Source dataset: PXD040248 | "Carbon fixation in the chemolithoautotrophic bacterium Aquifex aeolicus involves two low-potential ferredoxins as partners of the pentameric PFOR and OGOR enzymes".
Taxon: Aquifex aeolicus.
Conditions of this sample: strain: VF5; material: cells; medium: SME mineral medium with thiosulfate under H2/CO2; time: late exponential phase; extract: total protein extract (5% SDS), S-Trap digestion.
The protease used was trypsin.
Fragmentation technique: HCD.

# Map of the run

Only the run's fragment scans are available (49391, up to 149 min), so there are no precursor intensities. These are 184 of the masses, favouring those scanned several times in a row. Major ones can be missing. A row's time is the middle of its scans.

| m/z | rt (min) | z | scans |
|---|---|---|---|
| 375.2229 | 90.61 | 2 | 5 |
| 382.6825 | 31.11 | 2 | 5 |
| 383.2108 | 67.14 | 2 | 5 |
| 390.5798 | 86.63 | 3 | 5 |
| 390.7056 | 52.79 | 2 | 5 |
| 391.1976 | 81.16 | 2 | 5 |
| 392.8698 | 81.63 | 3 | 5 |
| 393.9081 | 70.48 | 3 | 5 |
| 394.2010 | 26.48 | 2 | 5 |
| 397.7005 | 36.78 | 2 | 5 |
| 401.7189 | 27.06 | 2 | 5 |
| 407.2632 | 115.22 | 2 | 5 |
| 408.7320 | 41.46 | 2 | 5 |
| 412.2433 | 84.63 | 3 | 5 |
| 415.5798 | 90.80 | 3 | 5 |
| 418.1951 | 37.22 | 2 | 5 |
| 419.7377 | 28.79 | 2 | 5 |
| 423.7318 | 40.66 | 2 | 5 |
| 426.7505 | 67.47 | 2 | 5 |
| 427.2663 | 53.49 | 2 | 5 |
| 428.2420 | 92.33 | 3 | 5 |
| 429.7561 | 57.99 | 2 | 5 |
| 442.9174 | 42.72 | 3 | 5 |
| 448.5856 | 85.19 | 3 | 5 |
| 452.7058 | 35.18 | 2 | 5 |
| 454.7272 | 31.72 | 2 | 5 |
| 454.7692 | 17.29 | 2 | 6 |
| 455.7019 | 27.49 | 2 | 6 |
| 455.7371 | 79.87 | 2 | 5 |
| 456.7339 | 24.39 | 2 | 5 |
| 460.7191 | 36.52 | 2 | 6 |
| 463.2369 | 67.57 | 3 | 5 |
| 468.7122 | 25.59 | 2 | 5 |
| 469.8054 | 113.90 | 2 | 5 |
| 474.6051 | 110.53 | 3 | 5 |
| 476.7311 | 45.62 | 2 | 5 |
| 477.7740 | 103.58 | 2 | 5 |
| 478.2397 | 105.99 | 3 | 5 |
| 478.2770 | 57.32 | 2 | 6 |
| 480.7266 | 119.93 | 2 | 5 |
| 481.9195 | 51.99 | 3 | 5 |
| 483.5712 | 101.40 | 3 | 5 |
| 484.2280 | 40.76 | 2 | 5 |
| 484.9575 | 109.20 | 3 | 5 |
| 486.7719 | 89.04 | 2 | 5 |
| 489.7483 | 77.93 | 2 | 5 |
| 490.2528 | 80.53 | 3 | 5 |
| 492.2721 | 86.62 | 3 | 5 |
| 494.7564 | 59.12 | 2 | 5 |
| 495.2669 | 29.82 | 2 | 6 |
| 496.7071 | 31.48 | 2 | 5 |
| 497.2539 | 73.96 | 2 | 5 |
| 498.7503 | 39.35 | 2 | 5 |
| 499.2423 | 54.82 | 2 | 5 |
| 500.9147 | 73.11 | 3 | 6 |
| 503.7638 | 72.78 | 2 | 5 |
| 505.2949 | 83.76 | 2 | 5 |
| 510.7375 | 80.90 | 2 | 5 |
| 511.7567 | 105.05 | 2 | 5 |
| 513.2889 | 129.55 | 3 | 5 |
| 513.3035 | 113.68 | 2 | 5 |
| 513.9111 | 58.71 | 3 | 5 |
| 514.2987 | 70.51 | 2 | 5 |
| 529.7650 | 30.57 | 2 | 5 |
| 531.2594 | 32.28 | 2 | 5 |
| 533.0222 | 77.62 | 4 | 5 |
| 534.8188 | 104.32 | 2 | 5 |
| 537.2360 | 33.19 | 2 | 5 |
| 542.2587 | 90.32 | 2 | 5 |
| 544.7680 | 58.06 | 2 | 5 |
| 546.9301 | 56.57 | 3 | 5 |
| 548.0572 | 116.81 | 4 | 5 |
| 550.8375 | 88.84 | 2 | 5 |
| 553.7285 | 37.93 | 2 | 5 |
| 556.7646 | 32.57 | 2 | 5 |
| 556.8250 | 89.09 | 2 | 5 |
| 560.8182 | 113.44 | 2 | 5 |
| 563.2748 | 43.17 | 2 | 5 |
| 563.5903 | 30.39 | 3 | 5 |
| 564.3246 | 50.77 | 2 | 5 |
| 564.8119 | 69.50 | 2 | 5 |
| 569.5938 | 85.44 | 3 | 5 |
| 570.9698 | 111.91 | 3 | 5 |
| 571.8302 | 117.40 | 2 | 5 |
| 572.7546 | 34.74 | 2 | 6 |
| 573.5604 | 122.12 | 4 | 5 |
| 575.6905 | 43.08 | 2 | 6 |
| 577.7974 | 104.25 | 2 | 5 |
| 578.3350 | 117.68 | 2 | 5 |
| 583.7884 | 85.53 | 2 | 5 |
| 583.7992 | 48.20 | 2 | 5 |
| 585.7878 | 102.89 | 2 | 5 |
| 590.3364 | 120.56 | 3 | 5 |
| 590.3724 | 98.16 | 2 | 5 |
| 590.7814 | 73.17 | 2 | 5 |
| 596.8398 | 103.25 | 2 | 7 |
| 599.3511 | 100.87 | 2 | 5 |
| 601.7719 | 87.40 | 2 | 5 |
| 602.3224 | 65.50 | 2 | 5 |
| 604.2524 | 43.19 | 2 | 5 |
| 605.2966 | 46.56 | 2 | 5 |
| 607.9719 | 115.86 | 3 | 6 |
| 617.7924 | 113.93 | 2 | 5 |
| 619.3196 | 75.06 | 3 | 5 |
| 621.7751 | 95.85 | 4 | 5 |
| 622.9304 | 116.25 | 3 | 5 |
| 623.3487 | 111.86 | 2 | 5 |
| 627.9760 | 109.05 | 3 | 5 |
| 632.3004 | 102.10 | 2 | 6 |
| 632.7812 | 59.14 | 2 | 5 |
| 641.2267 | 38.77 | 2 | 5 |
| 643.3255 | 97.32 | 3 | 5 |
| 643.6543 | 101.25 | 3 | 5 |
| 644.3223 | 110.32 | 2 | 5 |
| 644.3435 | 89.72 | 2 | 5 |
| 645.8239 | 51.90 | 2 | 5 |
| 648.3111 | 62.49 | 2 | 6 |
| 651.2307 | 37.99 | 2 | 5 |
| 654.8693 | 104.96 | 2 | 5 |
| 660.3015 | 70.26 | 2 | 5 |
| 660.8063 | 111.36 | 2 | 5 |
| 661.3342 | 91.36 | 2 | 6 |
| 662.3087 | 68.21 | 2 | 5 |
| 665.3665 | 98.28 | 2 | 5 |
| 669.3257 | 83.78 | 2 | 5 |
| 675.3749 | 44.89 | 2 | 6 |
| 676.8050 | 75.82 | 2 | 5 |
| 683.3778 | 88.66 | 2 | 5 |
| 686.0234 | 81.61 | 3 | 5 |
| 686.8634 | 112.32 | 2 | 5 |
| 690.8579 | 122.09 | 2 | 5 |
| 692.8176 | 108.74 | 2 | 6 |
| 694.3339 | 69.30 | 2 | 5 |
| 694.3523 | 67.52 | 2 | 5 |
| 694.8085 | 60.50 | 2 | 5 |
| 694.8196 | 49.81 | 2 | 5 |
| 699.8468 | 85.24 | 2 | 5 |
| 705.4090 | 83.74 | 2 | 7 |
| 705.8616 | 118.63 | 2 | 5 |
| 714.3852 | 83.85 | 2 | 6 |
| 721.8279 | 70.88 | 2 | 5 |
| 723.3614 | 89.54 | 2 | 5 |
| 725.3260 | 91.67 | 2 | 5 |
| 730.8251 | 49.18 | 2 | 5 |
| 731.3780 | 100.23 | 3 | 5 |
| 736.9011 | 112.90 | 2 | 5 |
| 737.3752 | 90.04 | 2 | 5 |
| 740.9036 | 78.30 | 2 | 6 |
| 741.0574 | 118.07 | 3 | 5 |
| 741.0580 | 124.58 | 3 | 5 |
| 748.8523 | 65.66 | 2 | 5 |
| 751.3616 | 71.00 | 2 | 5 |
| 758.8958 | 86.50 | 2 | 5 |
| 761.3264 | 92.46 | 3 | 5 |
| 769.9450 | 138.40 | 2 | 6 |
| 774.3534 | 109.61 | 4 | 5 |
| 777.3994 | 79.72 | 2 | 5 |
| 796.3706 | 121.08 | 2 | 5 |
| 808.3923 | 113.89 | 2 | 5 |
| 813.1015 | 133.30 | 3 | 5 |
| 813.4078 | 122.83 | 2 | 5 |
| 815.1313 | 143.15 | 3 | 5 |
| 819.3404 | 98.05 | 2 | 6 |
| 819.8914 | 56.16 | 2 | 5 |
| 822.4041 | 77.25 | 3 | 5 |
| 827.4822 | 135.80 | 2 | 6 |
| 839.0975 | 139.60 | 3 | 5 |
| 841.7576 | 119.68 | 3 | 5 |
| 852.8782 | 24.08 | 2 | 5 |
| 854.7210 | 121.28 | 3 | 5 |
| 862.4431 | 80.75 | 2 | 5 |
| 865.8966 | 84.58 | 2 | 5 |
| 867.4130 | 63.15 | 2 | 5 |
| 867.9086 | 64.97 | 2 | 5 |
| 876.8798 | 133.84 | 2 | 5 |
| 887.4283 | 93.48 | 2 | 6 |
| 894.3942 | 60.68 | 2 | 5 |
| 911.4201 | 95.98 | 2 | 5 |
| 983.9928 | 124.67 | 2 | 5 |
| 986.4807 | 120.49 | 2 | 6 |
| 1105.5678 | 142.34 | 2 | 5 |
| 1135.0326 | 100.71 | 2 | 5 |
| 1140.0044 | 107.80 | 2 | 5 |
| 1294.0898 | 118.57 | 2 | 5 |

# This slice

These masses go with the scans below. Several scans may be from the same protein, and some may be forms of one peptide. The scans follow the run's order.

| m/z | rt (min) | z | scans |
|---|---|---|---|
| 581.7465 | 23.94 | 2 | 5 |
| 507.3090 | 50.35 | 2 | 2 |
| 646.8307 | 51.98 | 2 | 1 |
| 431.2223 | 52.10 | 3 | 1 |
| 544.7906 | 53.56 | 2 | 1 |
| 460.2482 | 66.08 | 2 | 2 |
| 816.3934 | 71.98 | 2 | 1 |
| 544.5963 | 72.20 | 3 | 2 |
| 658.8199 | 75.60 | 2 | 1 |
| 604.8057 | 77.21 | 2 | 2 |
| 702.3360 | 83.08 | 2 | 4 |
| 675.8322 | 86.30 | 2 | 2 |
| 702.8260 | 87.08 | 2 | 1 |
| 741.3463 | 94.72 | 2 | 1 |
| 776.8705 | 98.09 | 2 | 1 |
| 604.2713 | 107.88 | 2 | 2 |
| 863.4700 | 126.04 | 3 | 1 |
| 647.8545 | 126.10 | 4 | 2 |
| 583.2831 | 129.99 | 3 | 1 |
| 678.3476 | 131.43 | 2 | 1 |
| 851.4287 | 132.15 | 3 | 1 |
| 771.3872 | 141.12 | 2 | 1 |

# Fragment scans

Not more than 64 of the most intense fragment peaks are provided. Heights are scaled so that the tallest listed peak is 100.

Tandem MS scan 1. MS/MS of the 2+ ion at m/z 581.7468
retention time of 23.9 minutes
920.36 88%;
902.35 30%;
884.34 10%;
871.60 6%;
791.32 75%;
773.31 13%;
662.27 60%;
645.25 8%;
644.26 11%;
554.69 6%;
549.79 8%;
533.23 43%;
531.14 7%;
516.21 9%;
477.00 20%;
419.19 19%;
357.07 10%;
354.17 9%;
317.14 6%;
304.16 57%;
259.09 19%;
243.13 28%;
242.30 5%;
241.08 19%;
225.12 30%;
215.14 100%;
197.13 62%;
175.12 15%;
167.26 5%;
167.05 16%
Match: ELEEENDER (0.99)
Identified fragments:
  175.12 y1
  304.16 y2
  419.19 y3
  533.23 y4
  662.27 y5
  791.32 y6
  920.36 y7
  243.13 b2
  516.21 y4-NH3
  644.26 y5-H2O
  645.25 y5-NH3
  773.31 y6-H2O
  902.35 y7-H2O
  225.12 b2-H2O
  354.17 b3-H2O
  215.14 a2
  241.08 int. EE-H2O
  259.09 int. EE

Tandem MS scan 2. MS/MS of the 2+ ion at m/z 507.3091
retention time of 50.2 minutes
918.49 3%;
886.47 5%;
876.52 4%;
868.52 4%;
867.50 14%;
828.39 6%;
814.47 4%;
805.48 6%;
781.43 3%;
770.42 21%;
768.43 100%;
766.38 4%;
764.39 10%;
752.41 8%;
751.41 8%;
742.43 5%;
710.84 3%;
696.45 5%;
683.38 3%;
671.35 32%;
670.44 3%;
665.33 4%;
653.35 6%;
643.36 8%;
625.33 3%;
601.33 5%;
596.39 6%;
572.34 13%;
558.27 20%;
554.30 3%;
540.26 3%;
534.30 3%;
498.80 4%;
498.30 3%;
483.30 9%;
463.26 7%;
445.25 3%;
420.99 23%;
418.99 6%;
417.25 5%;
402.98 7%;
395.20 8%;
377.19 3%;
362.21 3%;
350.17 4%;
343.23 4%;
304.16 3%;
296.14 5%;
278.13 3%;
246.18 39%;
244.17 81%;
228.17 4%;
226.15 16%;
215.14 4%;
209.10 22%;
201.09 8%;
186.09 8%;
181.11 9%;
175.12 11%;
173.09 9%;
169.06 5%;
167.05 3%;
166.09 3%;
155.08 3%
Match: RNVLIGDVK (0.95)
Identified fragments:
  246.18 y2
  483.30 b4
  596.39 b5
  768.43 b7
  867.50 b8
  228.17 y2-H2O
  751.41 b7-NH3
  498.30 precursor-H2O++
  498.80 precursor-NH3++
Probably mixed in: HASVYLVPK [z=2] - b2 209.10, y2 244.17, b3 296.14, y3 343.23, b4 395.20, b5 558.27, b6 671.35, b7 770.42, y7 805.48, y8 876.52

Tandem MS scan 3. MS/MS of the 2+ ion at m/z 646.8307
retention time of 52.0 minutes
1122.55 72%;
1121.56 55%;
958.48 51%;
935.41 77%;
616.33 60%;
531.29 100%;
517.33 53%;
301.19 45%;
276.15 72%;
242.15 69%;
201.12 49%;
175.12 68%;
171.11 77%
Match: AVYDNLPKDEK picked at isotope +1 (0.90)
Identified fragments:
  276.15 y2
  616.33 y5
  958.48 y8
  171.11 b2

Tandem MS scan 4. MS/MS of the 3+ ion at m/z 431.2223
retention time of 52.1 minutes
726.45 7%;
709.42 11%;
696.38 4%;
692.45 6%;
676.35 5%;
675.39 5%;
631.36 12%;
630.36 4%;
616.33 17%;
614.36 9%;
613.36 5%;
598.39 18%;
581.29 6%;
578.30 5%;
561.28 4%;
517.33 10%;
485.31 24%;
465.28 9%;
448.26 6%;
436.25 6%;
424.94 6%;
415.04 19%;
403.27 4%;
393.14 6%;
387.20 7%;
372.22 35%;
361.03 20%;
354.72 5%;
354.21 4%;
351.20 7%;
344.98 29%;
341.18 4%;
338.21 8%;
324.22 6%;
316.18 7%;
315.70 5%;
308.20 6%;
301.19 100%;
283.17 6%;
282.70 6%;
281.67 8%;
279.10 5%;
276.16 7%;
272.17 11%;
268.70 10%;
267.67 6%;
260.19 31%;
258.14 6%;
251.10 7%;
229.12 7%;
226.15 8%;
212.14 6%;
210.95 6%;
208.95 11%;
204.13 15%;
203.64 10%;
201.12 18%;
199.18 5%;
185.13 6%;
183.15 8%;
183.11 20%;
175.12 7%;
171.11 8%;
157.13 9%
Match: AVYDNLPKDEK (0.90)
Identified fragments:
  276.16 y2
  616.33 y5
  561.28 y9++
  171.11 b2
  258.14 y2-H2O
Probably mixed in: KKPPIQIIAPGK [z=3] - y2 204.13, y3 301.19, y4 372.22, y5 485.31, y6 598.39, b6 692.45, y7 726.45

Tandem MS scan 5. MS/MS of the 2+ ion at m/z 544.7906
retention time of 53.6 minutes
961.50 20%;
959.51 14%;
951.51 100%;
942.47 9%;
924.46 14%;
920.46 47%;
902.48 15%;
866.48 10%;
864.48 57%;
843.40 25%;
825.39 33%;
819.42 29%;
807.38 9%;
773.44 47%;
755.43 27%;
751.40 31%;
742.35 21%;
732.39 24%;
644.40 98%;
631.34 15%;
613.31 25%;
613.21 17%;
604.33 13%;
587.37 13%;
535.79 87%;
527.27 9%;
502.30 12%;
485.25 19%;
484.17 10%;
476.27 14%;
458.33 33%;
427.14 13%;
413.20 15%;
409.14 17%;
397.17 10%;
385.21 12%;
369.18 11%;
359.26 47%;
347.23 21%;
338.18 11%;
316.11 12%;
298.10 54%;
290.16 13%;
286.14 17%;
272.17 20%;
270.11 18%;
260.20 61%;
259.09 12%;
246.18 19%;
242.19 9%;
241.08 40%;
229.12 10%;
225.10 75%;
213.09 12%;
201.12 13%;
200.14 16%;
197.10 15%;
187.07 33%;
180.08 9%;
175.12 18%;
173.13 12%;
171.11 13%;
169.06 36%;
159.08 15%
Match: HSLFQETVK (0.99)
Identified fragments:
  246.18 y2
  347.23 y3
  476.27 y4
  604.33 y5
  751.40 y6
  864.48 y7
  951.51 y8
  225.10 b2
  338.18 b3
  485.25 b4
  613.31 b5
  742.35 b6
  843.40 b7
  942.47 b8
  825.39 b7-H2O
  413.20 b7-H2O++
  924.46 b8-H2O
  197.10 a2
  535.79 precursor-H2O++
Probably mixed in: EGEEGEVVLK [z=2] - b2 187.07, y2 260.20, b3 316.11, y3 359.26, y4 458.33, y5 587.37, y6 644.40, y7 773.44, y8 902.48, y9 959.51

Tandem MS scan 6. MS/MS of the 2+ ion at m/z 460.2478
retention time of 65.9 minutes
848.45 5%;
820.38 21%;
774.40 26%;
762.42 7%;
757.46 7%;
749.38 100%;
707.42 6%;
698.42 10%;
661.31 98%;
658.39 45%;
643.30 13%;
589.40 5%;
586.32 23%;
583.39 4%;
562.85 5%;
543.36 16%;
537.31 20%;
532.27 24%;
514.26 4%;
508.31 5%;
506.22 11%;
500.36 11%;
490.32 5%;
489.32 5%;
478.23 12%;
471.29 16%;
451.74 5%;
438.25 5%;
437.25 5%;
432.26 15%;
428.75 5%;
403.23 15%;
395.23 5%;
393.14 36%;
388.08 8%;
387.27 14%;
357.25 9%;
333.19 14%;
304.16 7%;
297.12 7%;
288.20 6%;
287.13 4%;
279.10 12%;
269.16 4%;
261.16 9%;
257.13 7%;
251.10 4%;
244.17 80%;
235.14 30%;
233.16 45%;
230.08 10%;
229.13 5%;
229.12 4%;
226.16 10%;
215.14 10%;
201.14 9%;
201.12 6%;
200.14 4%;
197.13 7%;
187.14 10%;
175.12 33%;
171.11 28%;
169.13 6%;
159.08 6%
Match: AVYDNLPK (0.99)
Identified fragments:
  244.17 y2
  357.25 y3
  471.29 y4
  586.32 y5
  749.38 y6
  848.45 y7
  171.11 b2
  226.16 y2-H2O
  393.14 int. YDN
  506.22 int. YDNL
Probably mixed in: YVDGVIVR [z=2] - y1 175.12, y3 387.27, y5 543.36, y6 658.39, y7 757.46

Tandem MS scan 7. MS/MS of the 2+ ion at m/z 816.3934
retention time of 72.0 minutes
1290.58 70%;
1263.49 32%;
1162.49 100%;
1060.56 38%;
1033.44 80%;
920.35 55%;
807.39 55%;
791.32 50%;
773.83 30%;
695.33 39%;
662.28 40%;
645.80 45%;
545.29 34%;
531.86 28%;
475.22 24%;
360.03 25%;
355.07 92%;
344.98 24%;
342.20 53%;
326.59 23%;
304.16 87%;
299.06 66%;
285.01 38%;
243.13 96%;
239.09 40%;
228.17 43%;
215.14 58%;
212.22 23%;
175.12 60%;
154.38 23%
Relative to scan 1, the neutral mass is about 469.29 Da heavier. Shared peaks include that scan's b2, y1, y2, y5, y6 and y7.
Match: EIVKELEEENDER (0.99)
Identified fragments:
  175.12 y1
  304.16 y2
  662.28 y5
  791.32 y6
  920.35 y7
  1033.44 y8
  1162.49 y9
  1290.58 y10
  645.80 y10++
  695.33 y11++
  243.13 b2
  342.20 b3
  215.14 a2
  807.39 precursor-H2O++
  228.17 int. VK

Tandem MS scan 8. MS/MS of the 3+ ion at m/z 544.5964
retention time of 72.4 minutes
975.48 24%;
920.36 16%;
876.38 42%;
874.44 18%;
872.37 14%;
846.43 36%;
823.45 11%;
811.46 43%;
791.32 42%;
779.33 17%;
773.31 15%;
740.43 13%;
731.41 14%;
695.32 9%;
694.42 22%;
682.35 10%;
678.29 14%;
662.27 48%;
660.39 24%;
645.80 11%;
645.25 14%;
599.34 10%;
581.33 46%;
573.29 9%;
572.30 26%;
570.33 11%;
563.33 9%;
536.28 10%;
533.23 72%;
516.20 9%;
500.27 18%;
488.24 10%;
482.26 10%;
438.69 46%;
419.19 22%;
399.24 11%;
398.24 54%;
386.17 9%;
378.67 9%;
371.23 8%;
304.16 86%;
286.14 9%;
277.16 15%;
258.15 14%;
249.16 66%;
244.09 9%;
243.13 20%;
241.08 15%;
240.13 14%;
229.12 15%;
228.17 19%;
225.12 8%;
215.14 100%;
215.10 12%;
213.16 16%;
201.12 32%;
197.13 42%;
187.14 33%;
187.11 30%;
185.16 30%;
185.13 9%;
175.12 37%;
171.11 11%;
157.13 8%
The same neutral mass as scan 7, at another charge and at about the same time. The peaks in common include scan 7's b2, y1, y2, y5, y6, y7, y10++ and y11++.
Match: EIVKELEEENDER (0.99)
Identified fragments:
  175.12 y1
  304.16 y2
  419.19 y3
  533.23 y4
  662.27 y5
  791.32 y6
  920.36 y7
  645.80 y10++
  695.32 y11++
  243.13 b2
  599.34 b5
  516.20 y4-NH3
  645.25 y5-NH3
  773.31 y6-H2O
  225.12 b2-H2O
  581.33 b5-H2O
  694.42 b6-H2O
  823.45 b7-H2O
  215.14 a2
  371.23 int. KEL
  500.27 int. KELE

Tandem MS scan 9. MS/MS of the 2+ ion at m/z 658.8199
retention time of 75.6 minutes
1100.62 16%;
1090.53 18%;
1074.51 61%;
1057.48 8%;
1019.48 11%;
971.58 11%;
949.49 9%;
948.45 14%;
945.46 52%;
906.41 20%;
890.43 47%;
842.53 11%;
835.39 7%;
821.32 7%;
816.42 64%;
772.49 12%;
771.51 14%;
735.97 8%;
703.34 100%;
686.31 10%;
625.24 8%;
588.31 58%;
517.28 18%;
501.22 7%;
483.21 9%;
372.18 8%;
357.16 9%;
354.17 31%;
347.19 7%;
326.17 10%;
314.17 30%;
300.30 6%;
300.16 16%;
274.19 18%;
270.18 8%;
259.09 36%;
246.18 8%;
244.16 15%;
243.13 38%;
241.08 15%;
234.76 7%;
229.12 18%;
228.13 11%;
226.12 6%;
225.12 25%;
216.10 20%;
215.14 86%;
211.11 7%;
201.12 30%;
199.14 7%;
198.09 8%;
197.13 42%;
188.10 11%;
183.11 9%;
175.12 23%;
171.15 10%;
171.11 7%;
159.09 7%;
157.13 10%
Match: ELEEIDANEVR (0.99)
Identified fragments:
  175.12 y1
  274.19 y2
  517.28 y4
  588.31 y5
  703.34 y6
  816.42 y7
  945.46 y8
  1074.51 y9
  243.13 b2
  372.18 b3
  501.22 b4
  686.31 y6-NH3
  1057.48 y9-NH3
  225.12 b2-H2O
  354.17 b3-H2O
  483.21 b4-H2O
  215.14 a2
  201.12 int. ID-CO
  229.12 int. ID
  241.08 int. EE-H2O
  259.09 int. EE
  300.16 int. IDA

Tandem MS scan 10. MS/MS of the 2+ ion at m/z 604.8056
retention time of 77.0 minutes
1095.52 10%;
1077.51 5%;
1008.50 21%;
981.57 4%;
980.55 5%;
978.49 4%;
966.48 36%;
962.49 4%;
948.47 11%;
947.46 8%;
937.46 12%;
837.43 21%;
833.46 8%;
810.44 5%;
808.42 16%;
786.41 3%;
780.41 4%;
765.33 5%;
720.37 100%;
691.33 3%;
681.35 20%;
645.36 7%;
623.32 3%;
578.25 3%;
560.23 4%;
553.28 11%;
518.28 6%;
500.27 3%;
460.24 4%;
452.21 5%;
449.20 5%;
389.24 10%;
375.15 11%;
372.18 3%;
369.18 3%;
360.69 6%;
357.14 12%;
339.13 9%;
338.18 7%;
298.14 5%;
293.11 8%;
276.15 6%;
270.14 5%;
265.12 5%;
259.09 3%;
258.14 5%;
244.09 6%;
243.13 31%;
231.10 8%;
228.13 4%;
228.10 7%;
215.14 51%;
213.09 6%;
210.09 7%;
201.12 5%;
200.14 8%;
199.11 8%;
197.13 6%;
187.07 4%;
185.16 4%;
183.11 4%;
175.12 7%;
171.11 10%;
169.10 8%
Match: LEEGVYEIEK (0.99)
Identified fragments:
  276.15 y2
  389.24 y3
  518.28 y4
  681.35 y5
  780.41 y6
  837.43 y7
  966.48 y8
  1095.52 y9
  243.13 b2
  372.18 b3
  691.33 b6
  258.14 y2-H2O
  500.27 y4-H2O
  948.47 y8-H2O
  1077.51 y9-H2O
  215.14 a2
  449.20 int. EGVY

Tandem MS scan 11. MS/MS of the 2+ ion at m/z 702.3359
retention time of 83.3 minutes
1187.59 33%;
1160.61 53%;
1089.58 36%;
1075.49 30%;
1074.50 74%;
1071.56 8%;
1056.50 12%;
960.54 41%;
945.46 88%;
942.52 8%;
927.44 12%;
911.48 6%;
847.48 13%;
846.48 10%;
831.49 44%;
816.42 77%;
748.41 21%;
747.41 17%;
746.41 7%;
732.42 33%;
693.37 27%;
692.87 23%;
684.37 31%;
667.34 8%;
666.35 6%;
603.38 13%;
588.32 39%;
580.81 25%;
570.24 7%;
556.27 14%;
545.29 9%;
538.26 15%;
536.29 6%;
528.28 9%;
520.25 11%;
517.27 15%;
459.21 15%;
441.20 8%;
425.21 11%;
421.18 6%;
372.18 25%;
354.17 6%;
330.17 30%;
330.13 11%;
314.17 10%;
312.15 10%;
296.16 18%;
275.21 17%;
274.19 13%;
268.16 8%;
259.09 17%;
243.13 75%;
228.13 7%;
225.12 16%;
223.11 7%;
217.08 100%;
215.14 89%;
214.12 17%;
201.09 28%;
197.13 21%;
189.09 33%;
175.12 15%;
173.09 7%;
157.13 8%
Against scan 9, the neutral mass is about 87.03 Da heavier. Recurring here: that scan's y1, y2, y4, y5, y7, y8 and y9. Moved by the same mass: that scan's b2 to 330.17 (b3 here), b3 to 459.21 (b4 here).
Match: SELEEIDANEVR (0.99)
Identified fragments:
  175.12 y1
  274.19 y2
  517.27 y4
  588.32 y5
  816.42 y7
  945.46 y8
  1074.50 y9
  1187.59 y10
  217.08 b2
  330.17 b3
  459.21 b4
  927.44 y8-H2O
  1056.50 y9-H2O
  312.15 b3-H2O
  441.20 b4-H2O
  570.24 b5-H2O
  189.09 a2
  354.17 int. ELE-H2O
  372.18 int. ELE

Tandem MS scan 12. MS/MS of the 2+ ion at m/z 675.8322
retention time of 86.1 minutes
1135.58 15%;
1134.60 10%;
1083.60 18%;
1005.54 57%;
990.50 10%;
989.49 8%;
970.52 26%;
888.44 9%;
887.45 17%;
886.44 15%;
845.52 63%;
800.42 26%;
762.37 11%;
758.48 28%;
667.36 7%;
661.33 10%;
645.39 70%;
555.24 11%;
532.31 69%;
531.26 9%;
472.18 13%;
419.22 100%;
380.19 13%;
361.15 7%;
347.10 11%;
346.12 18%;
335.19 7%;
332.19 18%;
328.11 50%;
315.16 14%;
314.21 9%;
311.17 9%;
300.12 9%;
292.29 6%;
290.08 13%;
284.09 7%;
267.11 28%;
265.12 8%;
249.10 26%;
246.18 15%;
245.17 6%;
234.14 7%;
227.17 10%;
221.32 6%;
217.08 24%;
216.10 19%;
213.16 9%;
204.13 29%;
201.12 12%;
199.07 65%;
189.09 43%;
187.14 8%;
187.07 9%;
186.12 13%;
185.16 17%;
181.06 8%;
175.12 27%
Match: DTEC[Carbamidomethyl]SLLLSQGK (0.99)
Identified fragments:
  204.13 y2
  332.19 y3
  419.22 y4
  532.31 y5
  645.39 y6
  758.48 y7
  845.52 y8
  1005.54 y9
  217.08 b2
  346.12 b3
  186.12 y2-H2O
  315.16 y3-NH3
  199.07 b2-H2O
  328.11 b3-H2O
  189.09 a2
  201.12 int. SL
  216.10 int. SQ
  227.17 int. LL
  290.08 int. EC[Carbamidomethyl]
  314.21 int. SLL
  361.15 int. C[Carbamidomethyl]SL

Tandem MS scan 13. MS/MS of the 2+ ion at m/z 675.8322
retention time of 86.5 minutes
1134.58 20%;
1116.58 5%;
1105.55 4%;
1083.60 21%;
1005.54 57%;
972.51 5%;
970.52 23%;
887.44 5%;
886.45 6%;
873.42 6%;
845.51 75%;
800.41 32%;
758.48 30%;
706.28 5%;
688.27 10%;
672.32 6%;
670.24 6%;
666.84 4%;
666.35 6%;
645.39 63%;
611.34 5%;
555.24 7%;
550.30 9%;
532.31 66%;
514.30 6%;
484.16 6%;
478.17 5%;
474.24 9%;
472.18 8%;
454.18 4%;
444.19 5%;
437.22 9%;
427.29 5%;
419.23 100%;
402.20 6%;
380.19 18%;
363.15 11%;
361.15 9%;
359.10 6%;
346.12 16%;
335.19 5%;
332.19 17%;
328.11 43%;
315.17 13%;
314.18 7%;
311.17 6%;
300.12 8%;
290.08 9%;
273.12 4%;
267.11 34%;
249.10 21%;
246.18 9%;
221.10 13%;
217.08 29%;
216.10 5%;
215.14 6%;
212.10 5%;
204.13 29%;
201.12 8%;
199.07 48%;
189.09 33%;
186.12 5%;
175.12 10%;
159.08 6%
The same precursor as scan 12 and at about the same time. Shared peaks include scan 12's y2, y3, y4, y5, y6, y7, y8 and y9.
Match: DTEC[Carbamidomethyl]SLLLSQGK (0.99)
Identified fragments:
  204.13 y2
  332.19 y3
  419.23 y4
  532.31 y5
  645.39 y6
  758.48 y7
  845.51 y8
  1005.54 y9
  1134.58 y10
  217.08 b2
  346.12 b3
  706.28 b6
  186.12 y2-H2O
  314.18 y3-H2O
  315.17 y3-NH3
  402.20 y4-NH3
  514.30 y5-H2O
  1116.58 y10-H2O
  199.07 b2-H2O
  328.11 b3-H2O
  688.27 b6-H2O
  189.09 a2
  201.12 int. SL
  216.10 int. SQ
  273.12 int. SQG
  290.08 int. EC[Carbamidomethyl]
  361.15 int. C[Carbamidomethyl]SL
  427.29 int. SLLL
  474.24 int. C[Carbamidomethyl]SLL

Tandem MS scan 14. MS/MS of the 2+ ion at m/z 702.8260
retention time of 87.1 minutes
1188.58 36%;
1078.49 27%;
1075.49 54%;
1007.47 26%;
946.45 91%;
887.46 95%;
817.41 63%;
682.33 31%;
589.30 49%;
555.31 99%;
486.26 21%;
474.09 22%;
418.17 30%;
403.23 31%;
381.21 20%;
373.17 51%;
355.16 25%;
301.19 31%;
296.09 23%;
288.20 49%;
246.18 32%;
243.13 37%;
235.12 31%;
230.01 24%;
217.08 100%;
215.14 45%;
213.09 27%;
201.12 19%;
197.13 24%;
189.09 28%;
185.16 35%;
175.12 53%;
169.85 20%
Against scan 11, this peptide measures about 0.98 Da heavier. The peaks in common include scan 11's b2 and y1. Shifted by that mass: scan 11's y5 to 589.30, y7 to 817.41, y8 to 946.45, y9 to 1075.49, y10 to 1188.58.
Match: SELEEIDAN[Deamidated]EVR (0.98)
Identified fragments:
  175.12 y1
  403.23 y3
  589.30 y5
  817.41 y7
  946.45 y8
  1075.49 y9
  1188.58 y10
  217.08 b2
  189.09 a2

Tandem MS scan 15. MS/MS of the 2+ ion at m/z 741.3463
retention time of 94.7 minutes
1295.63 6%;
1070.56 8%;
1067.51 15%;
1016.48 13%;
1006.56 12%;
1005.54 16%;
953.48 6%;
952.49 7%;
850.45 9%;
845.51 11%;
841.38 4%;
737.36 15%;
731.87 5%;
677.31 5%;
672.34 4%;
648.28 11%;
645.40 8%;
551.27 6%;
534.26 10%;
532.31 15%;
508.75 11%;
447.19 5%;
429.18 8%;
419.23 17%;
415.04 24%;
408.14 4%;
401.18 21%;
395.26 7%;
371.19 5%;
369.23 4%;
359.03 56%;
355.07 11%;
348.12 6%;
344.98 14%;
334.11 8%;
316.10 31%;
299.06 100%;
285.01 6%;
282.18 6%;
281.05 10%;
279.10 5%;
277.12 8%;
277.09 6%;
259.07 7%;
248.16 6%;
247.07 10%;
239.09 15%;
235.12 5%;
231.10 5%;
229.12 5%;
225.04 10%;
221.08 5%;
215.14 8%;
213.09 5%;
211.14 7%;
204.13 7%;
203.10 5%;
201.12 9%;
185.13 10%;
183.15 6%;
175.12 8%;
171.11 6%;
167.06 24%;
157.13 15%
Against scan 12, the neutral mass is about 131.03 Da heavier. The peaks in common include that scan's y2, y4, y5, y8 and y9.
Match: MDTEC[Carbamidomethyl]SLLLSQGK (0.90)
Identified fragments:
  204.13 y2
  419.23 y4
  532.31 y5
  845.51 y8
  1005.54 y9
  247.07 b2
  348.12 b3

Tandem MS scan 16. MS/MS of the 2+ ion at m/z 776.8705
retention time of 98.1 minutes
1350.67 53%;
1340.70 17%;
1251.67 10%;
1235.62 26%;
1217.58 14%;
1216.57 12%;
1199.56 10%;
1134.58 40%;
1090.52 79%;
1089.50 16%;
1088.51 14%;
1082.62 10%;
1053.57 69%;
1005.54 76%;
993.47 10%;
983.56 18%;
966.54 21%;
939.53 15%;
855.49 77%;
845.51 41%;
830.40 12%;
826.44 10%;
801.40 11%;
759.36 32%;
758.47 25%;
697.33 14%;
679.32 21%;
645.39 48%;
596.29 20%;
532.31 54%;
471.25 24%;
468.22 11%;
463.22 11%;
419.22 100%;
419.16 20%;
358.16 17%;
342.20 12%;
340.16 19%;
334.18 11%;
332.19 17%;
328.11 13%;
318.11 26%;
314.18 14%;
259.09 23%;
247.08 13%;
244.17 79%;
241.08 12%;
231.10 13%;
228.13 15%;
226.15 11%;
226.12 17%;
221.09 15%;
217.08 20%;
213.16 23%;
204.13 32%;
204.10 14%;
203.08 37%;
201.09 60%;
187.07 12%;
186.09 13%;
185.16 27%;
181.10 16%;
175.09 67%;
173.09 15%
Against scan 15, this peptide measures about 71.05 Da heavier. The peaks in common include scan 15's y2, y4, y5, y8 and y9. Shifted by that mass: scan 15's b3 to 419.16 (b4 here).
Match: AMDTEC[Carbamidomethyl]SLLLSQGK (0.99)
Identified fragments:
  204.13 y2
  332.19 y3
  419.22 y4
  532.31 y5
  645.39 y6
  758.47 y7
  845.51 y8
  1005.54 y9
  1134.58 y10
  1235.62 y11
  1350.67 y12
  203.08 b2
  318.11 b3
  419.16 b4
  175.09 a2

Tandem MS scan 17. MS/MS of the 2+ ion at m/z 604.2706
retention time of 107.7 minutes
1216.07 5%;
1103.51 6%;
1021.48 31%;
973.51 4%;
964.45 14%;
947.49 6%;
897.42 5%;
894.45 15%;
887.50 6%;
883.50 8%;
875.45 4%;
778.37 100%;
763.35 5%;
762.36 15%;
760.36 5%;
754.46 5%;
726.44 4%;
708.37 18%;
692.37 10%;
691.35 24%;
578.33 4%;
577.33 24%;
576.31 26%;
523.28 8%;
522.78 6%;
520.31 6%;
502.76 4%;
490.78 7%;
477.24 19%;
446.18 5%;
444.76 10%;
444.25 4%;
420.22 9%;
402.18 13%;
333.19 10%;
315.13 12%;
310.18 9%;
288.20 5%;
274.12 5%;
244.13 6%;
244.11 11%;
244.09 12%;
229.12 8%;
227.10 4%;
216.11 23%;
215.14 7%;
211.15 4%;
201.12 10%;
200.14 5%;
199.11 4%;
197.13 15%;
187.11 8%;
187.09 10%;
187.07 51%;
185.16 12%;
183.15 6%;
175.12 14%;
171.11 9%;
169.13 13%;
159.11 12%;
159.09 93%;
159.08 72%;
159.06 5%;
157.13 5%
Match: DAGWSDVGSWK (0.99)
Identified fragments:
  333.19 y2
  420.22 y3
  477.24 y4
  576.31 y5
  691.35 y6
  778.37 y7
  964.45 y8
  1021.48 y9
  187.07 b2
  244.09 b3
  760.36 y7-H2O
  159.08 a2
  216.11 int. GW-CO
  244.11 int. GW
  244.13 int. VGS
  274.12 int. WS
  402.18 int. AGWS
  159.09 W immonium

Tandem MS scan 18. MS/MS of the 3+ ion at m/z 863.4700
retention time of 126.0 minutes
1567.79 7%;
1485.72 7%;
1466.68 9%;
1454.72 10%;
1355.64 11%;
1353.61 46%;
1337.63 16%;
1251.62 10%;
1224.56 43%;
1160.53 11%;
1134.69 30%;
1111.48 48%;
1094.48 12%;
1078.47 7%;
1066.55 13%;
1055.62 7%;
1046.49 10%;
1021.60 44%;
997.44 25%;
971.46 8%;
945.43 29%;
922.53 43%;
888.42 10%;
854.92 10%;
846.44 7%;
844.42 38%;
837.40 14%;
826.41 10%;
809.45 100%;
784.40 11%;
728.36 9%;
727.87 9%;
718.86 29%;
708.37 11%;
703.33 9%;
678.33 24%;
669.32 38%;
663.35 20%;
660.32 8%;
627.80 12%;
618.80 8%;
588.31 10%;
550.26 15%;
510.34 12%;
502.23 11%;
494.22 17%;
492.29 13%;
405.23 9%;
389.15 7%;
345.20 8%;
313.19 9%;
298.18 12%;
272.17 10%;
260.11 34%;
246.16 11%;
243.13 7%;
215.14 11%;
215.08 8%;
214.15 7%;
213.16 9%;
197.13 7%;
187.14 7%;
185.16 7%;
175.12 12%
Match: YLIHSETPPSETVLVLPSDHLIK (0.90)
Identified fragments:
  187.14 y3++
  510.34 y4
  313.19 y5++
  809.45 y7
  405.23 y7++
  922.53 y8
  1021.60 y9
  1134.69 y10
  844.42 b7
  627.80 b11++
  1355.64 b12
  678.33 b12++
  1454.72 b13
  727.87 b13++
  1567.79 b14
  784.40 b14++
  826.41 b7-H2O
  618.80 b11-H2O++
  1337.63 b12-H2O
  669.32 b12-H2O++
  718.86 b13-H2O++
  185.16 int. VL-CO
  213.16 int. VL
  298.18 int. LPS
  550.26 int. PSDHL
  663.35 int. PSDHLI
Probably mixed in: GAMIELNC[Carbamidomethyl]ETDFVAR [z=2] - y1 175.12, y2 246.16, b3 260.11, y4 492.29, b5 502.23, y6 708.37, y8 997.44, y9 1111.48, y10 1224.56, y11 1353.61

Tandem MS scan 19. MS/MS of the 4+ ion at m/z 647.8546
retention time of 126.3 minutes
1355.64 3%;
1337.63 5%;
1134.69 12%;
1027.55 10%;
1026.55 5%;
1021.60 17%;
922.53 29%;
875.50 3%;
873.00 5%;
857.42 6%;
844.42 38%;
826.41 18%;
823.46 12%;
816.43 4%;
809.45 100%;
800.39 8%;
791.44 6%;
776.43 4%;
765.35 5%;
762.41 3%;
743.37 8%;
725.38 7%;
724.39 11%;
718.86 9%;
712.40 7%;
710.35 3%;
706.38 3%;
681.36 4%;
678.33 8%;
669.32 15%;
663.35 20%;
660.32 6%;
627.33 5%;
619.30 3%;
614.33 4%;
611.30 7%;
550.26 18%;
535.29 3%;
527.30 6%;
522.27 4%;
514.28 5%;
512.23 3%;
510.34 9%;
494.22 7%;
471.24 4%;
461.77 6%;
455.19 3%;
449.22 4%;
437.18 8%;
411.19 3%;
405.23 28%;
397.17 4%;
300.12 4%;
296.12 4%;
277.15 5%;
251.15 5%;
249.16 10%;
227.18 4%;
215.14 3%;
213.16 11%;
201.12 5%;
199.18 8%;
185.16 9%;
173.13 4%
Same neutral mass as scan 18, in a different charge state and at about the same time. Recurring here: scan 18's b12, b12++, y4, y7, y7++, y8, y9 and y10.
Match: YLIHSETPPSETVLVLPSDHLIK (0.99)
Identified fragments:
  510.34 y4
  712.40 y6
  809.45 y7
  405.23 y7++
  922.53 y8
  461.77 y8++
  1021.60 y9
  1134.69 y10
  873.00 y16++
  277.15 b2
  527.30 b4
  614.33 b5
  743.37 b6
  844.42 b7
  471.24 b8++
  1355.64 b12
  678.33 b12++
  791.44 y7-H2O
  826.41 b7-H2O
  1337.63 b12-H2O
  669.32 b12-H2O++
  718.86 b13-H2O++
  249.16 a2
  816.43 a7
  173.13 int. TV-CO
  185.16 int. VL-CO
  199.18 int. LI-CO
  201.12 int. TV
  213.16 int. VL
  227.18 int. LI
  251.15 int. IH
  300.12 int. PSD
  411.19 int. PPSE
  437.18 int. PSDH
  455.19 int. HSET
  550.26 int. PSDHL
  611.30 int. PPSETV
  627.33 int. PSETVL
  663.35 int. PSDHLI

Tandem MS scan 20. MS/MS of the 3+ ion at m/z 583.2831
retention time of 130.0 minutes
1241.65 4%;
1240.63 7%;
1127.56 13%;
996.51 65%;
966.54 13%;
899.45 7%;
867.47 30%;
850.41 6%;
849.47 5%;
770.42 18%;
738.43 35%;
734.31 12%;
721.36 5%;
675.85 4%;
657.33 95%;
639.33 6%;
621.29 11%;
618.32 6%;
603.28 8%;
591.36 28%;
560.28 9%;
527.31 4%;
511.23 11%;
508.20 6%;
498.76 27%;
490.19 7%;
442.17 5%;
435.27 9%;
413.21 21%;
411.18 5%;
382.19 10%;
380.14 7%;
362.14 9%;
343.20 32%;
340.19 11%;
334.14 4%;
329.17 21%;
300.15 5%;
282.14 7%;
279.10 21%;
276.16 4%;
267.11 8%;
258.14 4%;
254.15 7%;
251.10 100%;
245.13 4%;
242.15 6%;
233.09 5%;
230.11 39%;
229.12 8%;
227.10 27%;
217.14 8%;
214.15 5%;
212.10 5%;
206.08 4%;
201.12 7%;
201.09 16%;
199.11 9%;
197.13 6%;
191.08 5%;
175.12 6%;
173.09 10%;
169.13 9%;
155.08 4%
Match: DYTQLMPEIPFHEK (0.99)
Identified fragments:
  276.16 y2
  413.21 y3
  560.28 y4
  657.33 y5
  329.17 y5++
  770.42 y6
  899.45 y7
  996.51 y8
  498.76 y8++
  1127.56 y9
  1240.63 y10
  279.10 b2
  380.14 b3
  508.20 b4
  621.29 b5
  258.14 y2-H2O
  639.33 y5-H2O
  675.85 y11-H2O++
  362.14 b3-H2O
  490.19 b4-H2O
  603.28 b5-H2O
  734.31 b6-H2O
  251.10 a2
  199.11 int. PE-CO
  212.10 int. TQ-H2O
  214.15 int. QL-CO
  217.14 int. LM-CO
  227.10 int. PE
  230.11 int. TQ
  242.15 int. QL
  245.13 int. LM
  267.11 int. HE
  340.19 int. PEI
  343.20 int. TQL
  382.19 int. PFH
  511.23 int. PFHE
  721.36 int. PEIPFH

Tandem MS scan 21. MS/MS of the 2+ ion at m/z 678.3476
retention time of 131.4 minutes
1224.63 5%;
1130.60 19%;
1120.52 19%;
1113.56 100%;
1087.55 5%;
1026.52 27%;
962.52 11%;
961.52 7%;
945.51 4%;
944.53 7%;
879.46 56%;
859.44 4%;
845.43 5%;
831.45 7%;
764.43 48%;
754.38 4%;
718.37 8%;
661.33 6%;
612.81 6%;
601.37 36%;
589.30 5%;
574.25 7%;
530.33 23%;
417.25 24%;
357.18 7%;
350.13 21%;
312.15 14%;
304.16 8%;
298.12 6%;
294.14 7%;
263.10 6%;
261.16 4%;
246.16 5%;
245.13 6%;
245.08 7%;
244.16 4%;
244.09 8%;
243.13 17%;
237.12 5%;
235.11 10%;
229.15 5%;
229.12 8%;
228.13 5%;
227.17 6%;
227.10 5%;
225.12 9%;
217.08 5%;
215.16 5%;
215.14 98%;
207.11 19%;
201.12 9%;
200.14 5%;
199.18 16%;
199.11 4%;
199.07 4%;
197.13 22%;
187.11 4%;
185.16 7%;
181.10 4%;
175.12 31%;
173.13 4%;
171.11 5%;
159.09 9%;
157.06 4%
Match: EISFDYAILER (0.99)
Identified fragments:
  175.12 y1
  304.16 y2
  417.25 y3
  530.33 y4
  601.37 y5
  764.43 y6
  879.46 y7
  1026.52 y8
  1113.56 y9
  243.13 b2
  225.12 b2-H2O
  312.15 b3-H2O
  574.25 b5-H2O
  215.14 a2
  173.13 int. IS-CO
  199.18 int. IL-CO
  201.12 int. IS
  207.11 int. SF-CO
  227.17 int. IL
  235.11 int. SF
  263.10 int. FD
  350.13 int. SFD

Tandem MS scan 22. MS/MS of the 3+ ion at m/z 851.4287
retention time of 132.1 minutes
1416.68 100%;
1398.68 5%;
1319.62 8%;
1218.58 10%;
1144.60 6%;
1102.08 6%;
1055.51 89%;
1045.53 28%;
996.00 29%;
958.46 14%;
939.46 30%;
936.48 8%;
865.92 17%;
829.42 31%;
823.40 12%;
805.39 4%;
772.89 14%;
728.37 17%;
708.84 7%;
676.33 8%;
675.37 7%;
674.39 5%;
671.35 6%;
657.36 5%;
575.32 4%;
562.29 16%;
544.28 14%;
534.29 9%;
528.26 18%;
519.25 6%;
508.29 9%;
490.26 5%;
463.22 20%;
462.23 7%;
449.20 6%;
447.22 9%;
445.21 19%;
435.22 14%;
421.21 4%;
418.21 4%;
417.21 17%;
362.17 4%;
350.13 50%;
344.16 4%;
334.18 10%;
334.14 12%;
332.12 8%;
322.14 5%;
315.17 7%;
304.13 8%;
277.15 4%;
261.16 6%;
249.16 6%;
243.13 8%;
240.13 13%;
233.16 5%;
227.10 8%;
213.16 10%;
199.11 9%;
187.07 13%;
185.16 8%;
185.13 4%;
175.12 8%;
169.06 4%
Match: EGYIVLFGEKPTYPETGYGYIR (0.99)
Identified fragments:
  175.12 y1
  508.29 y4
  671.35 y5
  728.37 y6
  829.42 y7
  958.46 y8
  1055.51 y9
  528.26 y9++
  1218.58 y10
  1319.62 y11
  1416.68 y12
  708.84 y12++
  772.89 y13++
  865.92 y15++
  939.46 y16++
  996.00 y17++
  1045.53 y18++
  1102.08 y19++
  187.07 b2
  350.13 b3
  463.22 b4
  562.29 b5
  675.37 b6
  519.25 y9-H2O++
  1398.68 y12-H2O
  169.06 b2-H2O
  332.12 b3-H2O
  445.21 b4-H2O
  544.28 b5-H2O
  657.36 b6-H2O
  322.14 a3
  435.22 a4
  534.29 a5
  185.16 int. IV-CO
  199.11 int. PT
  213.16 int. IV
  227.10 int. PE
  233.16 int. LF-CO
  249.16 int. YI-CO
  261.16 int. LF
  277.15 int. YI
  315.17 int. GEK
  334.14 int. FGE
  334.18 int. GYI
  344.16 int. PTY-H2O
  362.17 int. PTY
  447.22 int. LFGE
  462.23 int. FGEK
  490.26 int. KPTY

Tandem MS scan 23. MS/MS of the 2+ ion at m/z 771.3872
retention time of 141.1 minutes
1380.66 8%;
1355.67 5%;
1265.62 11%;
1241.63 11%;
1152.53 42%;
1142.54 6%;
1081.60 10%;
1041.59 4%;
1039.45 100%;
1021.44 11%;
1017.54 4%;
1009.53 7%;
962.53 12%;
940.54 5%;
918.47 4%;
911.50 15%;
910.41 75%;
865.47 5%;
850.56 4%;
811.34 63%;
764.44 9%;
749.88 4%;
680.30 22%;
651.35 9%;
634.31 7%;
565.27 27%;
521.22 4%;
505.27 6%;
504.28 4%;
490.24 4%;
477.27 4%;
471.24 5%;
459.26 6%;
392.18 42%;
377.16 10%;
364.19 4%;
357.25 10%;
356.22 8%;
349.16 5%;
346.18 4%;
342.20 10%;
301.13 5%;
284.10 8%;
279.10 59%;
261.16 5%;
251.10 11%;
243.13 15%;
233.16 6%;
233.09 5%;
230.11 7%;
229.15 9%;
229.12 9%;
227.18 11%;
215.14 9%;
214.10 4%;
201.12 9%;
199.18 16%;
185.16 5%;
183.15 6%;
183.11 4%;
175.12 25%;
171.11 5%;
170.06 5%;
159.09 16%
Match: WNC[Carbamidomethyl]GIFLFTLDR (0.90)
Identified fragments:
  175.12 y1
  504.28 y4
  651.35 y5
  764.44 y6
  911.50 y7
  1081.60 y9
  1241.63 y10
  1355.67 y11
  301.13 b2
  284.10 b2-NH3
  159.09 W immonium

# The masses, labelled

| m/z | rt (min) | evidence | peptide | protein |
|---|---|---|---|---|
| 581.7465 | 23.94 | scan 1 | ELEEENDER | xanB |
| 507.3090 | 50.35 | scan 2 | RNVLIGDVK | xanB |
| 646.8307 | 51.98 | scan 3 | AVYDNLPKDEK picked at isotope +1 | xanB |
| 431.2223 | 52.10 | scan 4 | AVYDNLPKDEK | xanB |
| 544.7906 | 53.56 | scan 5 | HSLFQETVK | xanB |
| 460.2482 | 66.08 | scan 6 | AVYDNLPK | xanB |
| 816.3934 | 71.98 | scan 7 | EIVKELEEENDER | xanB |
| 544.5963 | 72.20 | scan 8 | EIVKELEEENDER | xanB |
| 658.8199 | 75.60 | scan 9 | ELEEIDANEVR | xanB |
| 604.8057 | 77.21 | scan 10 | LEEGVYEIEK | xanB |
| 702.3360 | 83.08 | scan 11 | SELEEIDANEVR | xanB |
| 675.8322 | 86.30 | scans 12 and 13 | DTEC[Carbamidomethyl]SLLLSQGK | xanB |
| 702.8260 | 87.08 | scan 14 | SELEEIDAN[Deamidated]EVR | xanB |
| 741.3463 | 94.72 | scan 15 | MDTEC[Carbamidomethyl]SLLLSQGK | xanB |
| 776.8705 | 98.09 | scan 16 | AMDTEC[Carbamidomethyl]SLLLSQGK | xanB |
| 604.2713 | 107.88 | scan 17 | DAGWSDVGSWK | xanB |
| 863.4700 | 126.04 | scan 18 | YLIHSETPPSETVLVLPSDHLIK | xanB |
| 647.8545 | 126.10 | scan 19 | YLIHSETPPSETVLVLPSDHLIK | xanB |
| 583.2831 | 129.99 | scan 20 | DYTQLMPEIPFHEK | xanB |
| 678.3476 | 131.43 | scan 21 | EISFDYAILER | xanB |
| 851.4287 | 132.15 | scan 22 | EGYIVLFGEKPTYPETGYGYIR | xanB |
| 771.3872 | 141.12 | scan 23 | WNC[Carbamidomethyl]GIFLFTLDR | xanB |

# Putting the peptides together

- Scans 1, 2, 3, 4, 5, 6, 7, 8, 9, 10, 11, 12, 13, 14, 15, 16, 17, 18, 19, 20, 21, 22 and 23: 18 peptides of mannose-1-phosphate guanylyltransferase (xanB, O66852). These scans cover residues 33-41, 66-77, 97-119, 137-158, 163-172, 193-204, 208-221, 234-244, 254-298 and 331-343 of its 453 residues.